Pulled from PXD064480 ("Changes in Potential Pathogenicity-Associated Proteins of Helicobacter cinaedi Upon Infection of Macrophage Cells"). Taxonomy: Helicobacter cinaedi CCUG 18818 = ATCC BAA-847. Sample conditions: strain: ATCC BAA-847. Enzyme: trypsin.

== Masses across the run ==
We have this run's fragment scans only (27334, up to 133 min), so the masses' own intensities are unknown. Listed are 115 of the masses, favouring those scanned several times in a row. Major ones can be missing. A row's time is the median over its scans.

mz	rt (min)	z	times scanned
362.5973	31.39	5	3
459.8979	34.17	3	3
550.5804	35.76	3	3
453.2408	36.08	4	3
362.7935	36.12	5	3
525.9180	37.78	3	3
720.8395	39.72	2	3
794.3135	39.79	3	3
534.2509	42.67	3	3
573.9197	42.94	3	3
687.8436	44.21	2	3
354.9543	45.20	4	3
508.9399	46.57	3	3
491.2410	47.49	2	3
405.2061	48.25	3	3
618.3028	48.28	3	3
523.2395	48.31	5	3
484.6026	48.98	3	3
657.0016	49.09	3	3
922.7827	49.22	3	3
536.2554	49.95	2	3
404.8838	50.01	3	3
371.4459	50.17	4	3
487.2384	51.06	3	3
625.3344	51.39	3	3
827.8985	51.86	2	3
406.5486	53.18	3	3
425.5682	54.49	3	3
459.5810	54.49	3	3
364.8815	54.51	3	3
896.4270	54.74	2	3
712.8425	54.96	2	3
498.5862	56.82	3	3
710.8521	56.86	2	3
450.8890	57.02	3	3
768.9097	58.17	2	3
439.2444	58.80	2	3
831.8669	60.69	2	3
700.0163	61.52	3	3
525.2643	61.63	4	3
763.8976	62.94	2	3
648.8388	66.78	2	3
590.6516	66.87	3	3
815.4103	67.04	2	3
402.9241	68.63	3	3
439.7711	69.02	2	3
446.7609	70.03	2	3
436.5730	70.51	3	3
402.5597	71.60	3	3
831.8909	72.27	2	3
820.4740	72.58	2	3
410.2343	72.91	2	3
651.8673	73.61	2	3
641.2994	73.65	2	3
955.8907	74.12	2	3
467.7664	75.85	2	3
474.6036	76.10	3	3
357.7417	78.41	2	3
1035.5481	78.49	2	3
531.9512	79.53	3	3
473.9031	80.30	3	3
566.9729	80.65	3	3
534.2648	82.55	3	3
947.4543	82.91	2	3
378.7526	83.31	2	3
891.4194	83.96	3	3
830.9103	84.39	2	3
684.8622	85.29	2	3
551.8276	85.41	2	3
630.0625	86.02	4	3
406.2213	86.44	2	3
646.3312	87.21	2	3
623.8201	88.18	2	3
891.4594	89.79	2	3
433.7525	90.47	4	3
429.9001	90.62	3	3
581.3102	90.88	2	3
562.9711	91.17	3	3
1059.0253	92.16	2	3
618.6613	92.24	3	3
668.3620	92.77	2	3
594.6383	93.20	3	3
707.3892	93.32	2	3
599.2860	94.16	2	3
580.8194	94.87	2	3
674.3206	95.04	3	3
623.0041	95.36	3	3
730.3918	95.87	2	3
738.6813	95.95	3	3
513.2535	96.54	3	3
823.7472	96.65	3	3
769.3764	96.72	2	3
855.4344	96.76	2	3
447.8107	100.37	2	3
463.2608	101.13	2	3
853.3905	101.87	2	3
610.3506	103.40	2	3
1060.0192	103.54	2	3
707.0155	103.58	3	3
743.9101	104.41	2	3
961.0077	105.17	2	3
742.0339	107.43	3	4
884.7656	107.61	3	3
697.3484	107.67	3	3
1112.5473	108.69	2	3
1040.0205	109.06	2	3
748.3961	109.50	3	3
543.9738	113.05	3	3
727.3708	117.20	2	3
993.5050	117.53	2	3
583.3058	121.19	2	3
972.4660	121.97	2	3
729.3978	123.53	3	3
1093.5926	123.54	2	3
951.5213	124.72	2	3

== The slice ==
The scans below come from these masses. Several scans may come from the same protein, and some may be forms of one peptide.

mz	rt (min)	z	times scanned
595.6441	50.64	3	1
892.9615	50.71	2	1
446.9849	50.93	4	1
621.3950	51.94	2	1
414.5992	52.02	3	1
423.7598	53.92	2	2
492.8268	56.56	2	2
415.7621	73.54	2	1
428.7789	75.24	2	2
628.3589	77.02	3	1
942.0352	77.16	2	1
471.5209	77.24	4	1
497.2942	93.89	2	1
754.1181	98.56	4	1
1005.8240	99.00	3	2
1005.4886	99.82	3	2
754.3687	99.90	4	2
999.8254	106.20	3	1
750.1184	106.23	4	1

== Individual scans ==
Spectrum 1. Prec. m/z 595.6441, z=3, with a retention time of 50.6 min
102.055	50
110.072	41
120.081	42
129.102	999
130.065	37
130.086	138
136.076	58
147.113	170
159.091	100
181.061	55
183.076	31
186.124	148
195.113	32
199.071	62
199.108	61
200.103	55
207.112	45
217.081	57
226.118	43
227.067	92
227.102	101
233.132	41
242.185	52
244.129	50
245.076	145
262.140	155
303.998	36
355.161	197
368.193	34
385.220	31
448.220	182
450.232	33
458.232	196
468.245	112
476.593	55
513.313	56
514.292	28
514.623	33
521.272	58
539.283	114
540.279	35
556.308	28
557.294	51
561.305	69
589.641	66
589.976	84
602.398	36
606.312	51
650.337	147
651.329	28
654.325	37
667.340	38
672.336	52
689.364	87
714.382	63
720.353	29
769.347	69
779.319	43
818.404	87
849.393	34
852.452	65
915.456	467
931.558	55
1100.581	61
Assigned peaks: 147.113 [y1] | 262.140 [y2] | 448.220 [y3] | 561.305 [y4] | 689.364 [y5] | 818.404 [y6] | 915.456 [y7] | 458.232 [y7++] | 1100.581 [y9] | 650.337 [y11++] | 714.382 [y12++] | 476.593 [y12+++] | 245.076 [b2] | 557.294 [b5] | 129.102 [y1-H2O] | 130.086 [y1-NH3] | 244.129 [y2-H2O] | 672.336 [y5-NH3] | 606.312 [y10-NH3++] | 227.067 [b2-H2O] | 468.245 [b4-H2O] | 539.283 [b5-H2O] | 667.340 [b6-H2O] | 852.452 [b8-H2O] | 102.055 [a1] | 217.081 [a2] | 589.641 [precursor-H2O+++] | 186.124 [int. GK] | 199.108 [int. PE-CO] | 200.103 [int. AQ] | 227.102 [int. PE] | 242.185 [int. LK] | 355.161 [int. PEQ] | 385.220 [int. KAQG] | 654.325 [int. PEQIW] | 769.347 [int. PEQIWD] | 159.091 [W immonium] | 589.976 [precursor-H2O+++ 13C]
Candidate: EDLKAQGKPEQIWDK
How sure: confident, 99%
Close rivals: none in contention
Protein: Elongation factor Ts (tsf, A0AAI8QG51)

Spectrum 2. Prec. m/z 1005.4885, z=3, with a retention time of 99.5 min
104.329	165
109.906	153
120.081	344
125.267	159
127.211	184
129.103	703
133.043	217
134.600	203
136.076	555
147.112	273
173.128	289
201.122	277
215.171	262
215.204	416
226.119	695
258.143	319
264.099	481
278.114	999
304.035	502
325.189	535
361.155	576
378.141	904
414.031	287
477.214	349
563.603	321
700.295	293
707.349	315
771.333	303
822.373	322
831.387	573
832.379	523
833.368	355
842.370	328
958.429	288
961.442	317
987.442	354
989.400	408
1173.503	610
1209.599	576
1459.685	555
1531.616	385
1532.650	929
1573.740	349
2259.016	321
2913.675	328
Assigned peaks: 147.112 [y1] | 1209.599 [y10] | 1459.685 [y12] | 201.122 [b2] | 361.155 [b3] | 700.295 [b6] | 771.333 [b7] | 842.370 [b8] | 989.400 [b9] | 129.103 [y1-H2O] | 258.143 [y2-NH3] | 173.128 [a2] | 325.189 [int. PQV] | 120.081 [F immonium] | 133.043 [C(cam) immonium] | 136.076 [Y immonium]
Candidate: SIC(+57.02)MHAAAM(+15.99)KPQVLSYTELDSEFIQK with an M+1 precursor
How sure: fairly confident, 90%
Close rivals: none in contention
Protein: Elongation factor Ts (tsf, A0AAI8QG51)

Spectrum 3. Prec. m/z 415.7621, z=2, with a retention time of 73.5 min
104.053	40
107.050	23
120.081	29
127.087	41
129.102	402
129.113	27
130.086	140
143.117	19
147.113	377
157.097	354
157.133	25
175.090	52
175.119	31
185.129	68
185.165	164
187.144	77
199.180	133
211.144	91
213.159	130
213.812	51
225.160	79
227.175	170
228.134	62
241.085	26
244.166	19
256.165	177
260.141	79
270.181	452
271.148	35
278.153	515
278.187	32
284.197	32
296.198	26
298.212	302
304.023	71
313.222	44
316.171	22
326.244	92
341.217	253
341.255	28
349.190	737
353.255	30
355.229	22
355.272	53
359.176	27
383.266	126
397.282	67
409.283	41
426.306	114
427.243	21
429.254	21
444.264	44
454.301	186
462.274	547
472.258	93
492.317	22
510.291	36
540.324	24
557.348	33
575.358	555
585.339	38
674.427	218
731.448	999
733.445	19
Assigned peaks: 147.113 [y1] | 278.153 [y2] | 349.190 [y3] | 462.274 [y4] | 575.358 [y5] | 674.427 [y6] | 731.448 [y7] | 157.097 [b2] | 256.165 [b3] | 130.086 [y1-NH3] | 260.141 [y2-H2O] | 444.264 [y4-H2O] | 129.102 [a2] | 157.133 [int. IA-CO] | 185.129 [int. IA] | 185.165 [int. VL-CO] | 199.180 [int. LI-CO] | 213.159 [int. VL] | 227.175 [int. LI] | 270.181 [int. GVL] | 298.212 [int. LIA] | 316.171 [int. IAM] | 326.244 [int. VLI] | 383.266 [int. GVLI] | 397.282 [int. VLIA] | 429.254 [int. LIAM] | 104.053 [M immonium]
Candidate: VGVLIAMK
How sure: confident, 99%
Close rivals: none in contention
Protein: Elongation factor Ts (tsf, A0AAI8QG51)

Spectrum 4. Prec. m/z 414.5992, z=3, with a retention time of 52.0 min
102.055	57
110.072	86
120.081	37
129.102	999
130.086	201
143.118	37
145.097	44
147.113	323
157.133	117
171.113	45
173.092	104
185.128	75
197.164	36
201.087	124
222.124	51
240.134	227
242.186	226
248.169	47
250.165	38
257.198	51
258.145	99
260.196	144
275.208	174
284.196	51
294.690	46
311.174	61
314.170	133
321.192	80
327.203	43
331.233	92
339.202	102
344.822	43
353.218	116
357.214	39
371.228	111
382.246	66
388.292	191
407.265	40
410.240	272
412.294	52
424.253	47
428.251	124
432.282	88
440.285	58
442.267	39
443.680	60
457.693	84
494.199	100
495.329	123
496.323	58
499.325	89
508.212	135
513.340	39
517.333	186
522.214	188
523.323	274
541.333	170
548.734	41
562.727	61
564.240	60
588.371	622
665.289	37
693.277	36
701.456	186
Assigned peaks: 147.113 [y1] | 275.208 [y2] | 388.292 [y3] | 517.333 [y4] | 588.371 [y5] | 294.690 [y5++] | 701.456 [y6] | 258.145 [b2] | 357.214 [b3] | 428.251 [b4] | 541.333 [b5] | 129.102 [y1-H2O] | 130.086 [y1-NH3] | 257.198 [y2-H2O] | 499.325 [y4-H2O] | 250.165 [y4-H2O++] | 240.134 [b2-H2O] | 339.202 [b3-H2O] | 410.240 [b4-H2O] | 523.323 [b5-H2O] | 102.055 [a1] | 513.340 [a5] | 143.118 [int. VA-CO] | 157.133 [int. AI-CO] | 171.113 [int. VA] | 173.092 [int. AE-CO] | 185.128 [int. AI] | 201.087 [int. AE] | 242.186 [int. LK] | 284.196 [int. VAI] | 314.170 [int. IAE] | 353.218 [int. ELK-H2O] | 371.228 [int. ELK] | 412.294 [int. KVAI] | 442.267 [int. AELK]
Candidate: EKVAIIAELKK
How sure: confident, 99%
Close rivals: none in contention
Protein: Elongation factor Ts (tsf, A0AAI8QG51)

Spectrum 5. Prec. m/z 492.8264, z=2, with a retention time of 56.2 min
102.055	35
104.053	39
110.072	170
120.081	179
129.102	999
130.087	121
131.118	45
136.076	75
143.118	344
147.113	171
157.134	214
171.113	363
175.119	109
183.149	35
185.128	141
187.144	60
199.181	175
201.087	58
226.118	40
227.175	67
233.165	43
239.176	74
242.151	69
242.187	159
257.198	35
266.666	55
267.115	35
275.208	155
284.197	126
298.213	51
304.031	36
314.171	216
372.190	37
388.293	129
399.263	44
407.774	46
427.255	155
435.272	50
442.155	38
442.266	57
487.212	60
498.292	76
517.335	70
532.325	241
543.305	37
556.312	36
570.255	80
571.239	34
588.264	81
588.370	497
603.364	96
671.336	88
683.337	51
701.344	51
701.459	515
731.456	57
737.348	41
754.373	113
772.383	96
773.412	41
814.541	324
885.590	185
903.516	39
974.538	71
Relative to scan 4, this peptide measures about 257.14 Da lighter. The peaks in common include that scan's y1, y2, y3, y4, y5 and y6. Moved by the same mass: that scan's b4 to 171.113 (b2 here), b5 to 284.197 (b3 here).
Assigned peaks: 147.113 [y1] | 275.208 [y2] | 388.293 [y3] | 517.335 [y4] | 588.370 [y5] | 701.459 [y6] | 814.541 [y7] | 407.774 [y7++] | 171.113 [b2] | 284.197 [b3] | 129.102 [y1-H2O] | 130.087 [y1-NH3] | 257.198 [y2-H2O] | 399.263 [y7-NH3++] | 143.118 [a2] | 298.213 [int. AII] | 314.171 [int. IAE] | 427.255 [int. IIAE] | 442.266 [int. AELK] | 102.055 [E immonium]
Candidate: VAIIAELKK
How sure: confident, 99%
Close rivals: none in contention
Protein: Elongation factor Ts (tsf, A0AAI8QG51)

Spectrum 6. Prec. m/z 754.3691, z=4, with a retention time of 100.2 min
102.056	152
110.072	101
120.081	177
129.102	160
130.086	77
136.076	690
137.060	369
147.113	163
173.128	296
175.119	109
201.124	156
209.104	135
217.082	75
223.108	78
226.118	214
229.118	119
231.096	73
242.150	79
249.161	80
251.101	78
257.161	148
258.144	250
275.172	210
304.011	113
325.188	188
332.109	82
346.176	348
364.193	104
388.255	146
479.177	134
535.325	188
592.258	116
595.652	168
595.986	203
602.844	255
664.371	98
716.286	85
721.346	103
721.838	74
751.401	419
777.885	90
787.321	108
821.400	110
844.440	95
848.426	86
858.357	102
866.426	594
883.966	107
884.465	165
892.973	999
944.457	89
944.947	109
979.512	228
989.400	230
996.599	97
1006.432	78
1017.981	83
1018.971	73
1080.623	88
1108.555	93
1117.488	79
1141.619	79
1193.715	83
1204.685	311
Assigned peaks: 147.113 [y1] | 275.172 [y2] | 388.255 [y3] | 535.325 [y4] | 664.371 [y5] | 751.401 [y6] | 866.426 [y7] | 979.512 [y8] | 1108.555 [y9] | 201.124 [b2] | 716.286 [b6] | 787.321 [b7] | 858.357 [b8] | 989.400 [b9] | 1117.488 [b10] | 721.346 [b13++] | 777.885 [b14++] | 821.400 [b15++] | 1017.981 [b18++] | 129.102 [y1-H2O] | 130.086 [y1-NH3] | 257.161 [y2-H2O] | 258.144 [y2-NH3] | 721.838 [y12-NH3++] | 944.457 [b17-H2O++] | 944.947 [b17-NH3++] | 173.128 [a2] | 209.104 [int. HA] | 217.082 [int. SE] | 223.108 [int. SY-CO] | 226.118 [int. PQ] | 229.118 [int. LD] | 231.096 [int. TE] | 242.150 [int. IQ] | 251.101 [int. SY] | 325.188 [int. PQV] | 332.109 [int. DSE] | 479.177 [int. DSEF] | 102.056 [E immonium] | 110.072 [H immonium] | 120.081 [F immonium] | 136.076 [Y immonium]
Candidate: SIC(+57.02)M(+15.99)HAAAMKPQVLSYTELDSEFIQK with an M+1 precursor
How sure: confident, 99%
Close rivals: none in contention
Protein: Elongation factor Ts (tsf, A0AAI8QG51)

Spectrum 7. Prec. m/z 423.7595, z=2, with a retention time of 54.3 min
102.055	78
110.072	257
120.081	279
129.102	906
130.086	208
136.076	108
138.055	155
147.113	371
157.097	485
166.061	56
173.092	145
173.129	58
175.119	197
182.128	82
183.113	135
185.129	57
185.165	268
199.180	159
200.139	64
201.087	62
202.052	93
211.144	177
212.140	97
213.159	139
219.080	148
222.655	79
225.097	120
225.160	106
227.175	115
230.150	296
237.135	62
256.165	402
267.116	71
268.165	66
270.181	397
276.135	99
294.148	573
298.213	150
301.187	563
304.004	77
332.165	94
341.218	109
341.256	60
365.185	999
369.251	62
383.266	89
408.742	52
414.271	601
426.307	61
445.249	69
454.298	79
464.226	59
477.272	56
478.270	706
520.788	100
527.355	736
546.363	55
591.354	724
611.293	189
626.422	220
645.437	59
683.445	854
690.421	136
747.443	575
Compared with scan 3, this peptide measures about 15.99 Da heavier. Recurring here: that scan's b2, b3 and y1. Moved by the same mass: scan 3's y2 to 294.148, y3 to 365.185, y4 to 478.270, y5 to 591.354, y6 to 690.421.
Assigned peaks: 147.113 [y1] | 294.148 [y2] | 365.185 [y3] | 478.270 [y4] | 591.354 [y5] | 690.421 [y6] | 747.443 [y7] | 157.097 [b2] | 256.165 [b3] | 369.251 [b4] | 130.086 [y1-NH3] | 230.150 [y2-CH4SO] | 301.187 [y3-CH4SO] | 414.271 [y4-CH4SO] | 527.355 [y5-CH4SO] | 626.422 [y6-CH4SO] | 683.445 [y7-CH4SO] | 129.102 [a2] | 341.256 [a4] | 185.129 [int. IA] | 185.165 [int. VL-CO] | 199.180 [int. LI-CO] | 213.159 [int. VL] | 219.080 [int. AM(+15.99)] | 227.175 [int. LI] | 270.181 [int. GVL] | 298.213 [int. LIA] | 332.165 [int. IAM(+15.99)] | 383.266 [int. GVLI] | 445.249 [int. LIAM(+15.99)]
Candidate: VGVLIAM(+15.99)K
How sure: confident, 99%
Close rivals: none in contention
Protein: Elongation factor Ts (tsf, A0AAI8QG51)

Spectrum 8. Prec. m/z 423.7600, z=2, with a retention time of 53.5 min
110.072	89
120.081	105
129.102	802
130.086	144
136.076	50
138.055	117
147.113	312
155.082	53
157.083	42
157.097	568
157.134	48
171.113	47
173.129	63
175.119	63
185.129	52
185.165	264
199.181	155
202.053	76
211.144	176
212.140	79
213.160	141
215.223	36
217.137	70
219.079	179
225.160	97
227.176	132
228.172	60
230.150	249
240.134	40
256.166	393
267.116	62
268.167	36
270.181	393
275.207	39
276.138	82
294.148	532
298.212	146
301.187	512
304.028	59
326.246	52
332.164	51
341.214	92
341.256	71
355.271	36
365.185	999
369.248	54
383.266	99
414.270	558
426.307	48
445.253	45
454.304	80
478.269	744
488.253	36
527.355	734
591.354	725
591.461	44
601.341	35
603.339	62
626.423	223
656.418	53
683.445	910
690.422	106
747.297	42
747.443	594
Same precursor as scan 7. The peaks in common include scan 7's b4, y1, y2, y3, y4, y5, y6 and y7.
Assigned peaks: 147.113 [y1] | 294.148 [y2] | 365.185 [y3] | 478.269 [y4] | 591.354 [y5] | 690.422 [y6] | 747.443 [y7] | 157.097 [b2] | 256.166 [b3] | 369.248 [b4] | 130.086 [y1-NH3] | 230.150 [y2-CH4SO] | 276.138 [y2-H2O] | 301.187 [y3-CH4SO] | 414.270 [y4-CH4SO] | 527.355 [y5-CH4SO] | 626.423 [y6-CH4SO] | 683.445 [y7-CH4SO] | 129.102 [a2] | 228.172 [a3] | 341.256 [a4] | 157.134 [int. IA-CO] | 185.129 [int. IA] | 185.165 [int. VL-CO] | 199.181 [int. LI-CO] | 213.160 [int. VL] | 219.079 [int. AM(+15.99)] | 227.176 [int. LI] | 270.181 [int. GVL] | 298.212 [int. LIA] | 326.246 [int. VLI] | 332.164 [int. IAM(+15.99)] | 383.266 [int. GVLI]
Candidate: VGVLIAM(+15.99)K
How sure: confident, 99%
Close rivals: none in contention
Protein: Elongation factor Ts (tsf, A0AAI8QG51)

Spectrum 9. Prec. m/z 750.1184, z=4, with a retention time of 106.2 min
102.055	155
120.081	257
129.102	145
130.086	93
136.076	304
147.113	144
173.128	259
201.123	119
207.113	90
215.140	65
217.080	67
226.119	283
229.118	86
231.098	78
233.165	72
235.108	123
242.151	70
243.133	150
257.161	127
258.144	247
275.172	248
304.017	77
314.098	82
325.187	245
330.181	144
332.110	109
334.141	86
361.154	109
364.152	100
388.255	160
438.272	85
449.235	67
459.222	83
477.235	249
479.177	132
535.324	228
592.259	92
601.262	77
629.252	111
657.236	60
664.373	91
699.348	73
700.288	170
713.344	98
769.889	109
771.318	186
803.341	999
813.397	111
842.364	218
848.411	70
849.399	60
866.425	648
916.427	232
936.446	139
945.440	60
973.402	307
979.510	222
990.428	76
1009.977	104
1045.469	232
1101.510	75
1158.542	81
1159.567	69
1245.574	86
Assigned peaks: 147.113 [y1] | 275.172 [y2] | 388.255 [y3] | 535.324 [y4] | 664.373 [y5] | 866.425 [y7] | 979.510 [y8] | 201.123 [b2] | 361.154 [b3] | 629.252 [b5] | 700.288 [b6] | 842.364 [b8] | 973.402 [b9] | 1101.510 [b10] | 713.344 [b13++] | 769.889 [b14++] | 813.397 [b15++] | 1009.977 [b18++] | 129.102 [y1-H2O] | 130.086 [y1-NH3] | 257.161 [y2-H2O] | 258.144 [y2-NH3] | 848.411 [y7-H2O] | 849.399 [y7-NH3] | 936.446 [b17-H2O++] | 1158.542 [b21-H2O++] | 173.128 [a2] | 601.262 [a5] | 215.140 [int. EL-CO] | 217.080 [int. SE] | 226.119 [int. PQ] | 229.118 [int. LD] | 231.098 [int. TE] | 242.151 [int. IQ] | 243.133 [int. EL] | 314.098 [int. DSE-H2O] | 325.187 [int. PQV] | 332.110 [int. DSE] | 364.152 [int. SEF] | 438.272 [int. PQVL] | 477.235 [int. SEFI] | 479.177 [int. DSEF] | 102.055 [E immonium] | 120.081 [F immonium] | 136.076 [Y immonium]
Candidate: SIC(+57.02)MHAAAMKPQVLSYTELDSEFIQK
How sure: confident, 99%
Close rivals: none in contention
Protein: Elongation factor Ts (tsf, A0AAI8QG51)

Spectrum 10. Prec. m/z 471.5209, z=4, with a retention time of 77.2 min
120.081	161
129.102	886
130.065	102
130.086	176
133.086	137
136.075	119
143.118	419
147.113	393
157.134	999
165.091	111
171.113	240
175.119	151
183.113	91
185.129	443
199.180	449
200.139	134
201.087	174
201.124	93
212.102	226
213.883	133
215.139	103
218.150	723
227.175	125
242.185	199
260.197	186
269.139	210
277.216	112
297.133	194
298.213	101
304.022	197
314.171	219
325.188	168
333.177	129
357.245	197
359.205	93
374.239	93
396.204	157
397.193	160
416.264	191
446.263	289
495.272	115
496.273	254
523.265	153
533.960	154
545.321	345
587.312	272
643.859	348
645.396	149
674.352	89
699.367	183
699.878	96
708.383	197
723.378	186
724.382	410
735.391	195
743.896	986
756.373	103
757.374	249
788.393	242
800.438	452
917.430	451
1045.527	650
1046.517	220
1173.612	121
Against scan 5, this peptide measures about 898.42 Da heavier. The peaks in common include scan 5's b2. Shifted by that mass: scan 5's y1 to 1045.527 (y8 here), y2 to 1173.612 (y9 here).
Assigned peaks: 175.119 [y1] | 416.264 [y3] | 674.352 [y5] | 788.393 [y6] | 917.430 [y7] | 1045.527 [y8] | 523.265 [y8++] | 1173.612 [y9] | 587.312 [y9++] | 643.859 [y10++] | 708.383 [y11++] | 743.896 [y12++] | 496.273 [y12+++] | 800.438 [y13++] | 533.960 [y13+++] | 171.113 [b2] | 699.367 [y11-H2O++] | 699.878 [y11-NH3++] | 735.391 [y12-NH3++] | 143.118 [a2] | 298.213 [int. AII] | 314.171 [int. IAE]
Candidate: VAIIAELKKENEELQR
How sure: confident, 99%
Close rivals: none in contention
Protein: Elongation factor Ts (tsf, A0AAI8QG51)

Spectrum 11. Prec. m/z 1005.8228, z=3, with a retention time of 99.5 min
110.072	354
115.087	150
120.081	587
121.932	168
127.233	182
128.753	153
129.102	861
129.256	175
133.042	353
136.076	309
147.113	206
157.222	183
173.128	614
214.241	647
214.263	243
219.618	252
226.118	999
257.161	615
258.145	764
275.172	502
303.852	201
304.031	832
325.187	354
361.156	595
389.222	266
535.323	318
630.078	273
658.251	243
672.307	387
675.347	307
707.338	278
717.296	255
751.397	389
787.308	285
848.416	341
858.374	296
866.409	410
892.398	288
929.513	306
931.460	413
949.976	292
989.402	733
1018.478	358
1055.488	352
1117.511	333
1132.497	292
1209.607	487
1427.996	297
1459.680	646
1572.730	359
Assigned peaks: 147.113 [y1] | 275.172 [y2] | 535.323 [y4] | 751.397 [y6] | 866.409 [y7] | 1209.607 [y10] | 1459.680 [y12] | 361.156 [b3] | 787.308 [b7] | 858.374 [b8] | 989.402 [b9] | 1117.511 [b10] | 129.102 [y1-H2O] | 257.161 [y2-H2O] | 258.145 [y2-NH3] | 848.416 [y7-H2O] | 173.128 [a2] | 226.118 [int. PQ] | 325.187 [int. PQV] | 389.222 [int. FIQ] | 110.072 [H immonium] | 120.081 [F immonium] | 133.042 [C(cam) immonium] | 136.076 [Y immonium]
Candidate: SIC(+57.02)M(+15.99)HAAAMKPQVLSYTELDSEFIQK with an M+2 precursor
How sure: leaning, 65%
Close rivals: SIC(+57.02)MHAAAM(+15.99)KPQVLSYTELDSEFIQK with an M+2 precursor - doubtful, 15%; SIC(+57.02)M(+15.99)HAAAMKPQ(+0.98)VLSYTELDSEFIQK with an M+1 precursor - doubtful, 5%
Protein: Elongation factor Ts (tsf, A0AAI8QG51)

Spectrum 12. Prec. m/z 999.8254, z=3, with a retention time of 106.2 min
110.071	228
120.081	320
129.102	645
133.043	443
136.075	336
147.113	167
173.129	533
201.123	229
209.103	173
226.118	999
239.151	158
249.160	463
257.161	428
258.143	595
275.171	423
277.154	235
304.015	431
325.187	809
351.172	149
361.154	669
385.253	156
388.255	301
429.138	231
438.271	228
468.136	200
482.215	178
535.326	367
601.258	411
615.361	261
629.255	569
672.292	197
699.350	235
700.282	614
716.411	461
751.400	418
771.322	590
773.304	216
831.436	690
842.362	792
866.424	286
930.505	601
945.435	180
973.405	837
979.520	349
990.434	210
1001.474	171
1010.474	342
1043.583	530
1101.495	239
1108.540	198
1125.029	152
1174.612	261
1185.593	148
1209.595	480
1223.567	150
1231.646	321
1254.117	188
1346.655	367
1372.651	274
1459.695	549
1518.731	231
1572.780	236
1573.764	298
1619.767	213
Same neutral mass as scan 9, at another charge and at about the same time. Recurring here: scan 9's b9, b10, y1, y2, y3, y4, y7 and y8.
Assigned peaks: 147.113 [y1] | 275.171 [y2] | 388.255 [y3] | 535.326 [y4] | 751.400 [y6] | 866.424 [y7] | 979.520 [y8] | 1108.540 [y9] | 1209.595 [y10] | 1372.651 [y11] | 1459.695 [y12] | 1572.780 [y13] | 201.123 [b2] | 361.154 [b3] | 629.255 [b5] | 700.282 [b6] | 771.322 [b7] | 842.362 [b8] | 973.405 [b9] | 1101.495 [b10] | 129.102 [y1-H2O] | 257.161 [y2-H2O] | 258.143 [y2-NH3] | 1001.474 [b18-NH3++] | 1223.567 [b22-NH3++] | 173.129 [a2] | 601.258 [a5] | 672.292 [a6] | 209.103 [int. HA] | 226.118 [int. PQ] | 325.187 [int. PQV] | 429.138 [int. C(+57.02)MH] | 438.271 [int. PQVL] | 110.071 [H immonium] | 120.081 [F immonium] | 133.043 [C(cam) immonium] | 136.075 [Y immonium]
Candidate: SIC(+57.02)MHAAAMKPQVLSYTELDSEFIQK
How sure: confident, 99%
Close rivals: none in contention
Protein: Elongation factor Ts (tsf, A0AAI8QG51)

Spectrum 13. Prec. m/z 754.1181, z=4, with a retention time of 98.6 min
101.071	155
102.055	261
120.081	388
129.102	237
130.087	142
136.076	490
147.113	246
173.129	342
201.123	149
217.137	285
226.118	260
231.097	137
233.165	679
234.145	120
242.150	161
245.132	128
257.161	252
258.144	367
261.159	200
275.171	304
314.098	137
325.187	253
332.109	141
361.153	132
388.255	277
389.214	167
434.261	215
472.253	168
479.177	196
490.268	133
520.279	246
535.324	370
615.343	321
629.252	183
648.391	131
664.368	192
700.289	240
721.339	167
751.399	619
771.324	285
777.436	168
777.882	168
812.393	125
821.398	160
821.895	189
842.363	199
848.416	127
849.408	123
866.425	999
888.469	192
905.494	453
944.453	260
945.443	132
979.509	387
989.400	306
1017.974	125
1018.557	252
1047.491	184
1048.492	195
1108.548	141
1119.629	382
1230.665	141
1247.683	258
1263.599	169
Compared with scan 12, the neutral mass is about 15.99 Da heavier. Recurring here: scan 12's y1, y2, y3, y4, y6, y7, y8 and y9. Shifted by that mass: scan 12's b9 to 989.400.
Assigned peaks: 147.113 [y1] | 275.171 [y2] | 388.255 [y3] | 535.324 [y4] | 664.368 [y5] | 751.399 [y6] | 866.425 [y7] | 979.509 [y8] | 1108.548 [y9] | 201.123 [b2] | 361.153 [b3] | 629.252 [b5] | 700.289 [b6] | 771.324 [b7] | 842.363 [b8] | 989.400 [b9] | 721.339 [b13++] | 777.882 [b14++] | 821.398 [b15++] | 1017.974 [b18++] | 129.102 [y1-H2O] | 130.087 [y1-NH3] | 257.161 [y2-H2O] | 258.144 [y2-NH3] | 848.416 [y7-H2O] | 812.393 [b15-H2O++] | 944.453 [b17-H2O++] | 173.129 [a2] | 226.118 [int. PQ] | 231.097 [int. TE] | 242.150 [int. IQ] | 314.098 [int. DSE-H2O] | 325.187 [int. PQV] | 332.109 [int. DSE] | 479.177 [int. DSEF] | 101.071 [Q immonium] | 102.055 [E immonium] | 120.081 [F immonium] | 136.076 [Y immonium] | 821.895 [b15++ 13C]
Candidate: SIC(+57.02)MHAAAM(+15.99)KPQVLSYTELDSEFIQK
How sure: confident, 99%
Close rivals: none in contention
Protein: Elongation factor Ts (tsf, A0AAI8QG51)
Another precursor seems to contribute: FIQTIQETISLSK (2+, m/z 754.42): 234.145 [y2] | 261.159 [b2] | 434.261 [y4] | 490.268 [b4] | 648.391 [y6] | 777.436 [y7] | 905.494 [y8] | 1119.629 [y10] | 1247.683 [y11]

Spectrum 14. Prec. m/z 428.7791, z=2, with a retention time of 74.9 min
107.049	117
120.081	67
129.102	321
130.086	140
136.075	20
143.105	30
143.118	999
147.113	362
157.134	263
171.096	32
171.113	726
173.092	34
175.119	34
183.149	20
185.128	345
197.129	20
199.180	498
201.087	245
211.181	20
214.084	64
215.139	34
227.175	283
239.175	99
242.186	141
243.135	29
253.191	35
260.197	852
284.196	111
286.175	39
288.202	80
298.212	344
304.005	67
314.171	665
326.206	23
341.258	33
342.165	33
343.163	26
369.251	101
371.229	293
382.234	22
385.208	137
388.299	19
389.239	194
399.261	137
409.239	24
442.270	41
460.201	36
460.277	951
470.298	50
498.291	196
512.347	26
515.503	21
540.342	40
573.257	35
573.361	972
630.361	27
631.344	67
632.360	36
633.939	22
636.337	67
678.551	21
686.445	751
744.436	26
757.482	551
Against scan 5, this peptide measures about 128.09 Da lighter. The peaks in common include scan 5's b2, b3 and y1. Moved by the same mass: scan 5's y3 to 260.197 (y2 here), y4 to 389.239 (y3 here), y5 to 460.277 (y4 here), y6 to 573.361 (y5 here), y7 to 686.445 (y6 here).
Assigned peaks: 147.113 [y1] | 260.197 [y2] | 389.239 [y3] | 460.277 [y4] | 573.361 [y5] | 686.445 [y6] | 757.482 [y7] | 171.113 [b2] | 284.196 [b3] | 129.102 [y1-H2O] | 130.086 [y1-NH3] | 242.186 [y2-H2O] | 371.229 [y3-H2O] | 442.270 [y4-H2O] | 143.118 [a2] | 157.134 [int. AI-CO] | 173.092 [int. AE-CO] | 185.128 [int. AI] | 199.180 [int. II-CO] | 201.087 [int. AE] | 215.139 [int. EL-CO] | 227.175 [int. II] | 243.135 [int. EL] | 298.212 [int. AII] | 314.171 [int. IAE] | 369.251 [int. AIIA]
Candidate: VAIIAELK
How sure: confident, 99%
Close rivals: none in contention
Protein: Elongation factor Ts (tsf, A0AAI8QG51)

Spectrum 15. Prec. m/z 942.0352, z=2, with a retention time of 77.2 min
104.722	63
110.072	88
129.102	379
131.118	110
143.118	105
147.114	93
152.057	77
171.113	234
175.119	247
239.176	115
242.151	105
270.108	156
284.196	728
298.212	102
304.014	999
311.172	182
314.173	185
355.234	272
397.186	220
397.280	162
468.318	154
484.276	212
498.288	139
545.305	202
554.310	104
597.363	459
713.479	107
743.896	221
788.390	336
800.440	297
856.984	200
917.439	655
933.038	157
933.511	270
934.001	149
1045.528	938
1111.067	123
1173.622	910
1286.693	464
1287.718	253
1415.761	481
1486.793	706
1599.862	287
Same neutral mass as scan 10, in a different charge state and at about the same time. The peaks in common include scan 10's b2, y1, y6, y7, y8, y9, y12++ and y13++.
Assigned peaks: 175.119 [y1] | 545.305 [y4] | 788.390 [y6] | 917.439 [y7] | 1045.528 [y8] | 1173.622 [y9] | 1286.693 [y10] | 1415.761 [y11] | 1486.793 [y12] | 743.896 [y12++] | 1599.862 [y13] | 800.440 [y13++] | 856.984 [y14++] | 171.113 [b2] | 284.196 [b3] | 397.280 [b4] | 468.318 [b5] | 597.363 [b6] | 143.118 [a2] | 933.038 [precursor-H2O++] | 933.511 [precursor-NH3++] | 242.151 [int. LQ] | 298.212 [int. AII] | 314.173 [int. IAE]
Candidate: VAIIAELKKENEELQR
How sure: confident, 99%
Close rivals: none in contention
Protein: Elongation factor Ts (tsf, A0AAI8QG51)

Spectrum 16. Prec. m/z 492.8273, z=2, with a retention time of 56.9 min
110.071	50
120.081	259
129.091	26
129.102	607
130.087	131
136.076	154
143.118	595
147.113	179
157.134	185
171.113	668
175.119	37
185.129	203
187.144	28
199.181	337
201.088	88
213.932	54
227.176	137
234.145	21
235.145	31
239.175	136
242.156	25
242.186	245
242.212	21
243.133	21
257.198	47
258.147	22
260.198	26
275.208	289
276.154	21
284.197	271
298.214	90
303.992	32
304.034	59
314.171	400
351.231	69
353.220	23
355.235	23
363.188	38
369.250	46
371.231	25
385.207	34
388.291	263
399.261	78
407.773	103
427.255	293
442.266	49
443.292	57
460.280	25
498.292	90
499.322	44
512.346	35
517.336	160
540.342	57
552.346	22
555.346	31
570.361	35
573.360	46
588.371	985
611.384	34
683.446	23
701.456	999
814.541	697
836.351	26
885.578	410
Same precursor as scan 5. Recurring here: that scan's y1, y2, y3, y4, y5, y6, y7 and y7++.
Assigned peaks: 147.113 [y1] | 275.208 [y2] | 388.291 [y3] | 517.336 [y4] | 588.371 [y5] | 701.456 [y6] | 351.231 [y6++] | 814.541 [y7] | 407.773 [y7++] | 885.578 [y8] | 443.292 [y8++] | 171.113 [b2] | 284.197 [b3] | 129.102 [y1-H2O] | 130.087 [y1-NH3] | 257.198 [y2-H2O] | 499.322 [y4-H2O] | 570.361 [y5-H2O] | 683.446 [y6-H2O] | 399.261 [y7-NH3++] | 143.118 [a2] | 157.134 [int. AI-CO] | 185.129 [int. AI] | 199.181 [int. II-CO] | 201.088 [int. AE] | 227.176 [int. II] | 242.186 [int. LK] | 243.133 [int. EL] | 298.214 [int. AII] | 314.171 [int. IAE] | 353.220 [int. ELK-H2O] | 369.250 [int. AIIA] | 371.231 [int. ELK] | 427.255 [int. IIAE] | 442.266 [int. AELK]
Candidate: VAIIAELKK
How sure: confident, 99%
Close rivals: none in contention
Protein: Elongation factor Ts (tsf, A0AAI8QG51)

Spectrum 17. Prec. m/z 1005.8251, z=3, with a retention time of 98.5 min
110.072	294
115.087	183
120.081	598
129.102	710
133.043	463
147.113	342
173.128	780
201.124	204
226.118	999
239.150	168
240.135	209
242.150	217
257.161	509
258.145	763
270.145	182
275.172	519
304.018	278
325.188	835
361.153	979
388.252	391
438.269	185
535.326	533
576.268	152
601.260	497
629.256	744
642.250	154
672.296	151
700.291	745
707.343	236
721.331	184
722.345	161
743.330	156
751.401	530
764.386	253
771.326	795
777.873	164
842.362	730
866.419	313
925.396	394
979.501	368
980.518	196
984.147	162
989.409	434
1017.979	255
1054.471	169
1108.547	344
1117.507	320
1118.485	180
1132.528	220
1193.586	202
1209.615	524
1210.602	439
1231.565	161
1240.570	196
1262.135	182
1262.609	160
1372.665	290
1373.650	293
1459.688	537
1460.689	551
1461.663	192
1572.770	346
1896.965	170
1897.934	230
Assigned peaks: 147.113 [y1] | 275.172 [y2] | 388.252 [y3] | 535.326 [y4] | 751.401 [y6] | 866.419 [y7] | 979.501 [y8] | 1108.547 [y9] | 1209.615 [y10] | 1372.665 [y11] | 1459.688 [y12] | 1572.770 [y13] | 1896.965 [y16] | 201.124 [b2] | 361.153 [b3] | 629.256 [b5] | 700.291 [b6] | 771.326 [b7] | 842.362 [b8] | 989.409 [b9] | 1117.507 [b10] | 721.331 [b13++] | 777.873 [b14++] | 1017.979 [b18++] | 129.102 [y1-H2O] | 257.161 [y2-H2O] | 258.145 [y2-NH3] | 925.396 [b9-CH4SO] | 1231.565 [b22-NH3++] | 173.128 [a2] | 601.260 [a5] | 672.296 [a6] | 743.330 [a7] | 226.118 [int. PQ] | 242.150 [int. IQ] | 325.188 [int. PQV] | 438.269 [int. PQVL] | 110.072 [H immonium] | 120.081 [F immonium] | 133.043 [C(cam) immonium] | 1460.689 [y12 13C]
Candidate: SIC(+57.02)MHAAAM(+15.99)KPQVLSYTELDSEFIQK with an M+2 precursor
How sure: confident, 99%
Close rivals: none in contention
Protein: Elongation factor Ts (tsf, A0AAI8QG51)

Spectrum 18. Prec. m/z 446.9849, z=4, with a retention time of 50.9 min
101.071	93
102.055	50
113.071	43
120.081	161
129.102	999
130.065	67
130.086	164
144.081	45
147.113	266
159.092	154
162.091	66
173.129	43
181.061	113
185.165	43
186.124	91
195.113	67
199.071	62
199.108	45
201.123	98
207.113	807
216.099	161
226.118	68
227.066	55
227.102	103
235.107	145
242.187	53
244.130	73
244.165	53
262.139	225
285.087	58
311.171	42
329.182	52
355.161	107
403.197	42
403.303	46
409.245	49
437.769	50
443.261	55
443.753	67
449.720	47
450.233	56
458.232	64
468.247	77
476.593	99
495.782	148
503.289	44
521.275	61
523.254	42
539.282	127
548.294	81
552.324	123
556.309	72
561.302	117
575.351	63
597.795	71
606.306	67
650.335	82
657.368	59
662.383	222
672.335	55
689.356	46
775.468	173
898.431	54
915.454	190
The same neutral mass as scan 1, at another charge and at about the same time. The peaks in common include that scan's y1, y2, y4, y5, y7, y7++, y11++ and y12+++.
Assigned peaks: 147.113 [y1] | 262.139 [y2] | 561.302 [y4] | 689.356 [y5] | 915.454 [y7] | 458.232 [y7++] | 650.335 [y11++] | 476.593 [y12+++] | 129.102 [y1-H2O] | 130.086 [y1-NH3] | 244.130 [y2-H2O] | 216.099 [y3-NH3++] | 672.335 [y5-NH3] | 898.431 [y7-NH3] | 449.720 [y7-NH3++] | 606.306 [y10-NH3++] | 227.066 [b2-H2O] | 468.247 [b4-H2O] | 539.282 [b5-H2O] | 102.055 [a1] | 355.161 [int. PEQ] | 101.071 [Q immonium] | 159.092 [W immonium]
Candidate: EDLKAQGKPEQIWDK
How sure: confident, 99%
Close rivals: none in contention
Protein: Elongation factor Ts (tsf, A0AAI8QG51)
Another precursor seems to contribute: SFLSQLSGDKKK (3+, m/z 446.59): 235.107 [b2] | 403.303 [y3] | 575.351 [y5] | 662.383 [y6] | 775.468 [y7]

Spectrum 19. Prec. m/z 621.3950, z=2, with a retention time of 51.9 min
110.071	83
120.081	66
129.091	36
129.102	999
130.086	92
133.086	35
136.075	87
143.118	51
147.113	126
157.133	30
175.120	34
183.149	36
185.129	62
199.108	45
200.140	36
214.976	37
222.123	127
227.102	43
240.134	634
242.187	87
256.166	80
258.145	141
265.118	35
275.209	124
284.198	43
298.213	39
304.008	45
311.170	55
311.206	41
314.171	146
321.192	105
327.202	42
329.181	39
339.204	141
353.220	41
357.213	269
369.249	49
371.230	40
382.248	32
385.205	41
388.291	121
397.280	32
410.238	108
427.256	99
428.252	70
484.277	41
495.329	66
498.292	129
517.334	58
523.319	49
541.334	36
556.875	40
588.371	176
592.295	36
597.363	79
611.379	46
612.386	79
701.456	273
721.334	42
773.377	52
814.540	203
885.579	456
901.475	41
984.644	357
Same neutral mass as scan 4, at another charge and at about the same time. Recurring here: that scan's b4, b5, y1, y2, y3, y4, y5 and y6.
Assigned peaks: 147.113 [y1] | 275.209 [y2] | 388.291 [y3] | 517.334 [y4] | 588.371 [y5] | 701.456 [y6] | 814.540 [y7] | 885.579 [y8] | 984.644 [y9] | 556.875 [y10++] | 258.145 [b2] | 357.213 [b3] | 428.252 [b4] | 541.334 [b5] | 129.102 [y1-H2O] | 130.086 [y1-NH3] | 240.134 [b2-H2O] | 339.204 [b3-H2O] | 410.238 [b4-H2O] | 523.319 [b5-H2O] | 612.386 [precursor-H2O++] | 157.133 [int. AI-CO] | 185.129 [int. AI] | 242.187 [int. LK] | 284.198 [int. VAI] | 298.213 [int. AII] | 314.171 [int. IAE] | 353.220 [int. ELK-H2O] | 369.249 [int. AIIA] | 371.230 [int. ELK] | 397.280 [int. VAII] | 427.256 [int. IIAE]
Candidate: EKVAIIAELKK
How sure: confident, 99%
Close rivals: none in contention
Protein: Elongation factor Ts (tsf, A0AAI8QG51)

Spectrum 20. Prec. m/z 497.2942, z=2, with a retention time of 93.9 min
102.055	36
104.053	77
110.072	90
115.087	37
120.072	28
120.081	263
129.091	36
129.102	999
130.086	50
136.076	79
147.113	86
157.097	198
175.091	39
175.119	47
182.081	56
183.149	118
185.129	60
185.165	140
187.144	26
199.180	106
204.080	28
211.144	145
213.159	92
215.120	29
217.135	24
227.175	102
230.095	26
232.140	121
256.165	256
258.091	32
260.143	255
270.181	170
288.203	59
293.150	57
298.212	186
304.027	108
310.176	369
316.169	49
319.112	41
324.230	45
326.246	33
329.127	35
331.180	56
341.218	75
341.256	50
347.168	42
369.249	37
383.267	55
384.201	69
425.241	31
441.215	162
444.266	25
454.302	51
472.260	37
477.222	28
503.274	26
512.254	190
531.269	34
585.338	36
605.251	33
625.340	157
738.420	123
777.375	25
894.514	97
Against scan 3, this peptide measures about 163.06 Da heavier. The peaks in common include that scan's b2 and b3. Shifted by that mass: scan 3's y1 to 310.176 (y2 here), y2 to 441.215 (y3 here), y3 to 512.254 (y4 here), y4 to 625.340 (y5 here), y5 to 738.420 (y6 here).
Assigned peaks: 182.081 [y1] | 310.176 [y2] | 441.215 [y3] | 512.254 [y4] | 625.340 [y5] | 738.420 [y6] | 894.514 [y8] | 157.097 [b2] | 256.165 [b3] | 369.249 [b4] | 293.150 [y2-NH3] | 129.102 [a2] | 341.256 [a4] | 185.129 [int. IA] | 185.165 [int. VL-CO] | 199.180 [int. LI-CO] | 213.159 [int. VL] | 227.175 [int. LI] | 260.143 [int. MK] | 270.181 [int. GVL] | 298.212 [int. LIA] | 316.169 [int. IAM] | 326.246 [int. VLI] | 331.180 [int. AMK] | 383.267 [int. GVLI] | 444.266 [int. IAMK] | 104.053 [M immonium] | 136.076 [Y immonium]
Candidate: VGVLIAMKY
How sure: confident, 99%
Close rivals: none in contention
Protein: Elongation factor Ts (tsf, A0AAI8QG51)

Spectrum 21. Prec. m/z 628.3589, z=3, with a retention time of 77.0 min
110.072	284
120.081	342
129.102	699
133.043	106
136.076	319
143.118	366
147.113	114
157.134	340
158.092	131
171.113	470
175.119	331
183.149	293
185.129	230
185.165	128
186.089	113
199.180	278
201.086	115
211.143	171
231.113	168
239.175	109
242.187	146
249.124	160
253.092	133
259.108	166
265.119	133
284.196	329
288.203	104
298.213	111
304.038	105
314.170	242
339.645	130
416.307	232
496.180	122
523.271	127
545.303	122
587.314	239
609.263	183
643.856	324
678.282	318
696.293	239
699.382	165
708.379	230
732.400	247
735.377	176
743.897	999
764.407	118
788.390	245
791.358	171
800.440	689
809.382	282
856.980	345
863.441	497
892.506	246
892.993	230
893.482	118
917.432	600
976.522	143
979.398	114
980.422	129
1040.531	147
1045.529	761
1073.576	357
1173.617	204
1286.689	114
Same neutral mass as scan 10, in a different charge state and at about the same time. The peaks in common include scan 10's y8, y8++, y9, y9++, y10++, y11++, y12++ and y13++.
Assigned peaks: 175.119 [y1] | 545.303 [y4] | 788.390 [y6] | 917.432 [y7] | 1045.529 [y8] | 523.271 [y8++] | 1173.617 [y9] | 587.314 [y9++] | 643.856 [y10++] | 708.379 [y11++] | 743.897 [y12++] | 800.440 [y13++] | 856.980 [y14++] | 892.506 [y15++] | 171.113 [b2] | 284.196 [b3] | 158.092 [y1-NH3] | 735.377 [y12-NH3++] | 143.118 [a2] | 157.134 [int. AI-CO] | 185.129 [int. AI] | 201.086 [int. AE] | 242.187 [int. LK] | 298.213 [int. AII] | 314.170 [int. IAE]
Candidate: VAIIAELKKENEELQR
How sure: confident, 99%
Close rivals: none in contention
Protein: Elongation factor Ts (tsf, A0AAI8QG51)

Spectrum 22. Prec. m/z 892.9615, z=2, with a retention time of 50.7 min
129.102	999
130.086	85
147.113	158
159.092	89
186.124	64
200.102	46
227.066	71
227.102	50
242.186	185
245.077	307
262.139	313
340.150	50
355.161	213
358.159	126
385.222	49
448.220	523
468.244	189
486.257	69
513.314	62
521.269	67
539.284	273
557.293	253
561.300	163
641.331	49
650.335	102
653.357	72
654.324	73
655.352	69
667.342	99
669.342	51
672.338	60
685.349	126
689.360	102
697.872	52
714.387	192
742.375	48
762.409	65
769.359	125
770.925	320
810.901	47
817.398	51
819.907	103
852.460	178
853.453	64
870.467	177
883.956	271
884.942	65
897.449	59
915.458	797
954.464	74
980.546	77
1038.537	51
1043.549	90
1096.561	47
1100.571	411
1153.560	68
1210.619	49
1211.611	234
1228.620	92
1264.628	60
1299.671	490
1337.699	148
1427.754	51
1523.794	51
The same neutral mass as scan 1, in a different charge state and at about the same time. The peaks in common include that scan's y2, y3, y4, y5, y7, y9, y11++ and y12++.
Assigned peaks: 147.113 [y1] | 262.139 [y2] | 448.220 [y3] | 561.300 [y4] | 689.360 [y5] | 915.458 [y7] | 1043.549 [y8] | 1100.571 [y9] | 1228.620 [y10] | 1299.671 [y11] | 650.335 [y11++] | 1427.754 [y12] | 714.387 [y12++] | 770.925 [y13++] | 245.077 [b2] | 358.159 [b3] | 486.257 [b4] | 557.293 [b5] | 685.349 [b6] | 742.375 [b7] | 870.467 [b8] | 1096.561 [b10] | 1337.699 [b12] | 1523.794 [b13] | 819.907 [b14++] | 129.102 [y1-H2O] | 130.086 [y1-NH3] | 672.338 [y5-NH3] | 897.449 [y7-H2O] | 1210.619 [y10-H2O] | 1211.611 [y10-NH3] | 641.331 [y11-H2O++] | 227.066 [b2-H2O] | 340.150 [b3-H2O] | 468.244 [b4-H2O] | 539.284 [b5-H2O] | 667.342 [b6-H2O] | 852.460 [b8-H2O] | 853.453 [b8-NH3] | 810.901 [b14-H2O++] | 883.956 [precursor-H2O++] | 186.124 [int. GK] | 200.102 [int. AQ] | 227.102 [int. PE] | 242.186 [int. LK] | 355.161 [int. PEQ] | 654.324 [int. PEQIW] | 159.092 [W immonium]
Candidate: EDLKAQGKPEQIWDK
How sure: confident, 99%
Close rivals: none in contention
Protein: Elongation factor Ts (tsf, A0AAI8QG51)

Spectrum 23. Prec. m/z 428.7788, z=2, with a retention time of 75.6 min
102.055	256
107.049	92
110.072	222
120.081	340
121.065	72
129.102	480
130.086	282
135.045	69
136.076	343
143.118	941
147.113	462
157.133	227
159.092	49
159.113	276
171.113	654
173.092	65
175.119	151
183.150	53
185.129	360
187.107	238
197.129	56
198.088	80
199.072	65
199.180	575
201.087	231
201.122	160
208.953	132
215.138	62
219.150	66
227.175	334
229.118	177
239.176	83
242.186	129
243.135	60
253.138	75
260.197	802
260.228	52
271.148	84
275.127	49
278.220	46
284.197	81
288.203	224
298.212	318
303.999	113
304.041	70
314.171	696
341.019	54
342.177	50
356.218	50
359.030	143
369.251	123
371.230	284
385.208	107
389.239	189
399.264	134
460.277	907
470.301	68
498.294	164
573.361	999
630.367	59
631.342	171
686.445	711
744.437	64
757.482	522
The same precursor as scan 14. Shared peaks include that scan's b3, y1, y2, y3, y4, y5, y6 and y7.
Assigned peaks: 147.113 [y1] | 260.197 [y2] | 389.239 [y3] | 460.277 [y4] | 573.361 [y5] | 686.445 [y6] | 757.482 [y7] | 171.113 [b2] | 284.197 [b3] | 129.102 [y1-H2O] | 130.086 [y1-NH3] | 242.186 [y2-H2O] | 371.230 [y3-H2O] | 143.118 [a2] | 157.133 [int. AI-CO] | 173.092 [int. AE-CO] | 185.129 [int. AI] | 199.180 [int. II-CO] | 201.087 [int. AE] | 215.138 [int. EL-CO] | 227.175 [int. II] | 243.135 [int. EL] | 298.212 [int. AII] | 314.171 [int. IAE] | 369.251 [int. AIIA] | 102.055 [E immonium]
Candidate: VAIIAELK
How sure: confident, 99%
Close rivals: none in contention
Protein: Elongation factor Ts (tsf, A0AAI8QG51)

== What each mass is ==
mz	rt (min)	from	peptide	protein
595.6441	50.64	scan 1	EDLKAQGKPEQIWDK	tsf
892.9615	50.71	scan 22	EDLKAQGKPEQIWDK	tsf
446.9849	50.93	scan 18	EDLKAQGKPEQIWDK	tsf
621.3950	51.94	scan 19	EKVAIIAELKK	tsf
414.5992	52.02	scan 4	EKVAIIAELKK	tsf
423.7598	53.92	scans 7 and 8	VGVLIAM(+15.99)K	tsf
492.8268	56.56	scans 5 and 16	VAIIAELKK	tsf
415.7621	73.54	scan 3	VGVLIAMK	tsf
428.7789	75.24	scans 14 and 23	VAIIAELK	tsf
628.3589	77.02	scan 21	VAIIAELKKENEELQR	tsf
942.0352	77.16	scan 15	VAIIAELKKENEELQR	tsf
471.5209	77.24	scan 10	VAIIAELKKENEELQR	tsf
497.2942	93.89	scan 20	VGVLIAMKY	tsf
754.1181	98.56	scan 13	SIC(+57.02)MHAAAM(+15.99)KPQVLSYTELDSEFIQK	tsf
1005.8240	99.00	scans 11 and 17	SIC(+57.02)MHAAAM(+15.99)KPQVLSYTELDSEFIQK with an M+2 precursor	tsf
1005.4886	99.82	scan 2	SIC(+57.02)MHAAAM(+15.99)KPQVLSYTELDSEFIQK with an M+1 precursor	tsf
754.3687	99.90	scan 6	SIC(+57.02)M(+15.99)HAAAMKPQVLSYTELDSEFIQK with an M+1 precursor	tsf
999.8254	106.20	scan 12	SIC(+57.02)MHAAAMKPQVLSYTELDSEFIQK	tsf
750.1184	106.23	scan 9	SIC(+57.02)MHAAAMKPQVLSYTELDSEFIQK	tsf

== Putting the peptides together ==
- Scans 1, 2, 3, 4, 5, 6, 7, 8, 9, 10, 11, 12, 13, 14, 15, 16, 17, 18, 19, 20, 21, 22 and 23: 8 peptides of Elongation factor Ts (tsf, A0AAI8QG51). These scans cover residues 164-172, 187-230 and 261-275 of its 355 residues.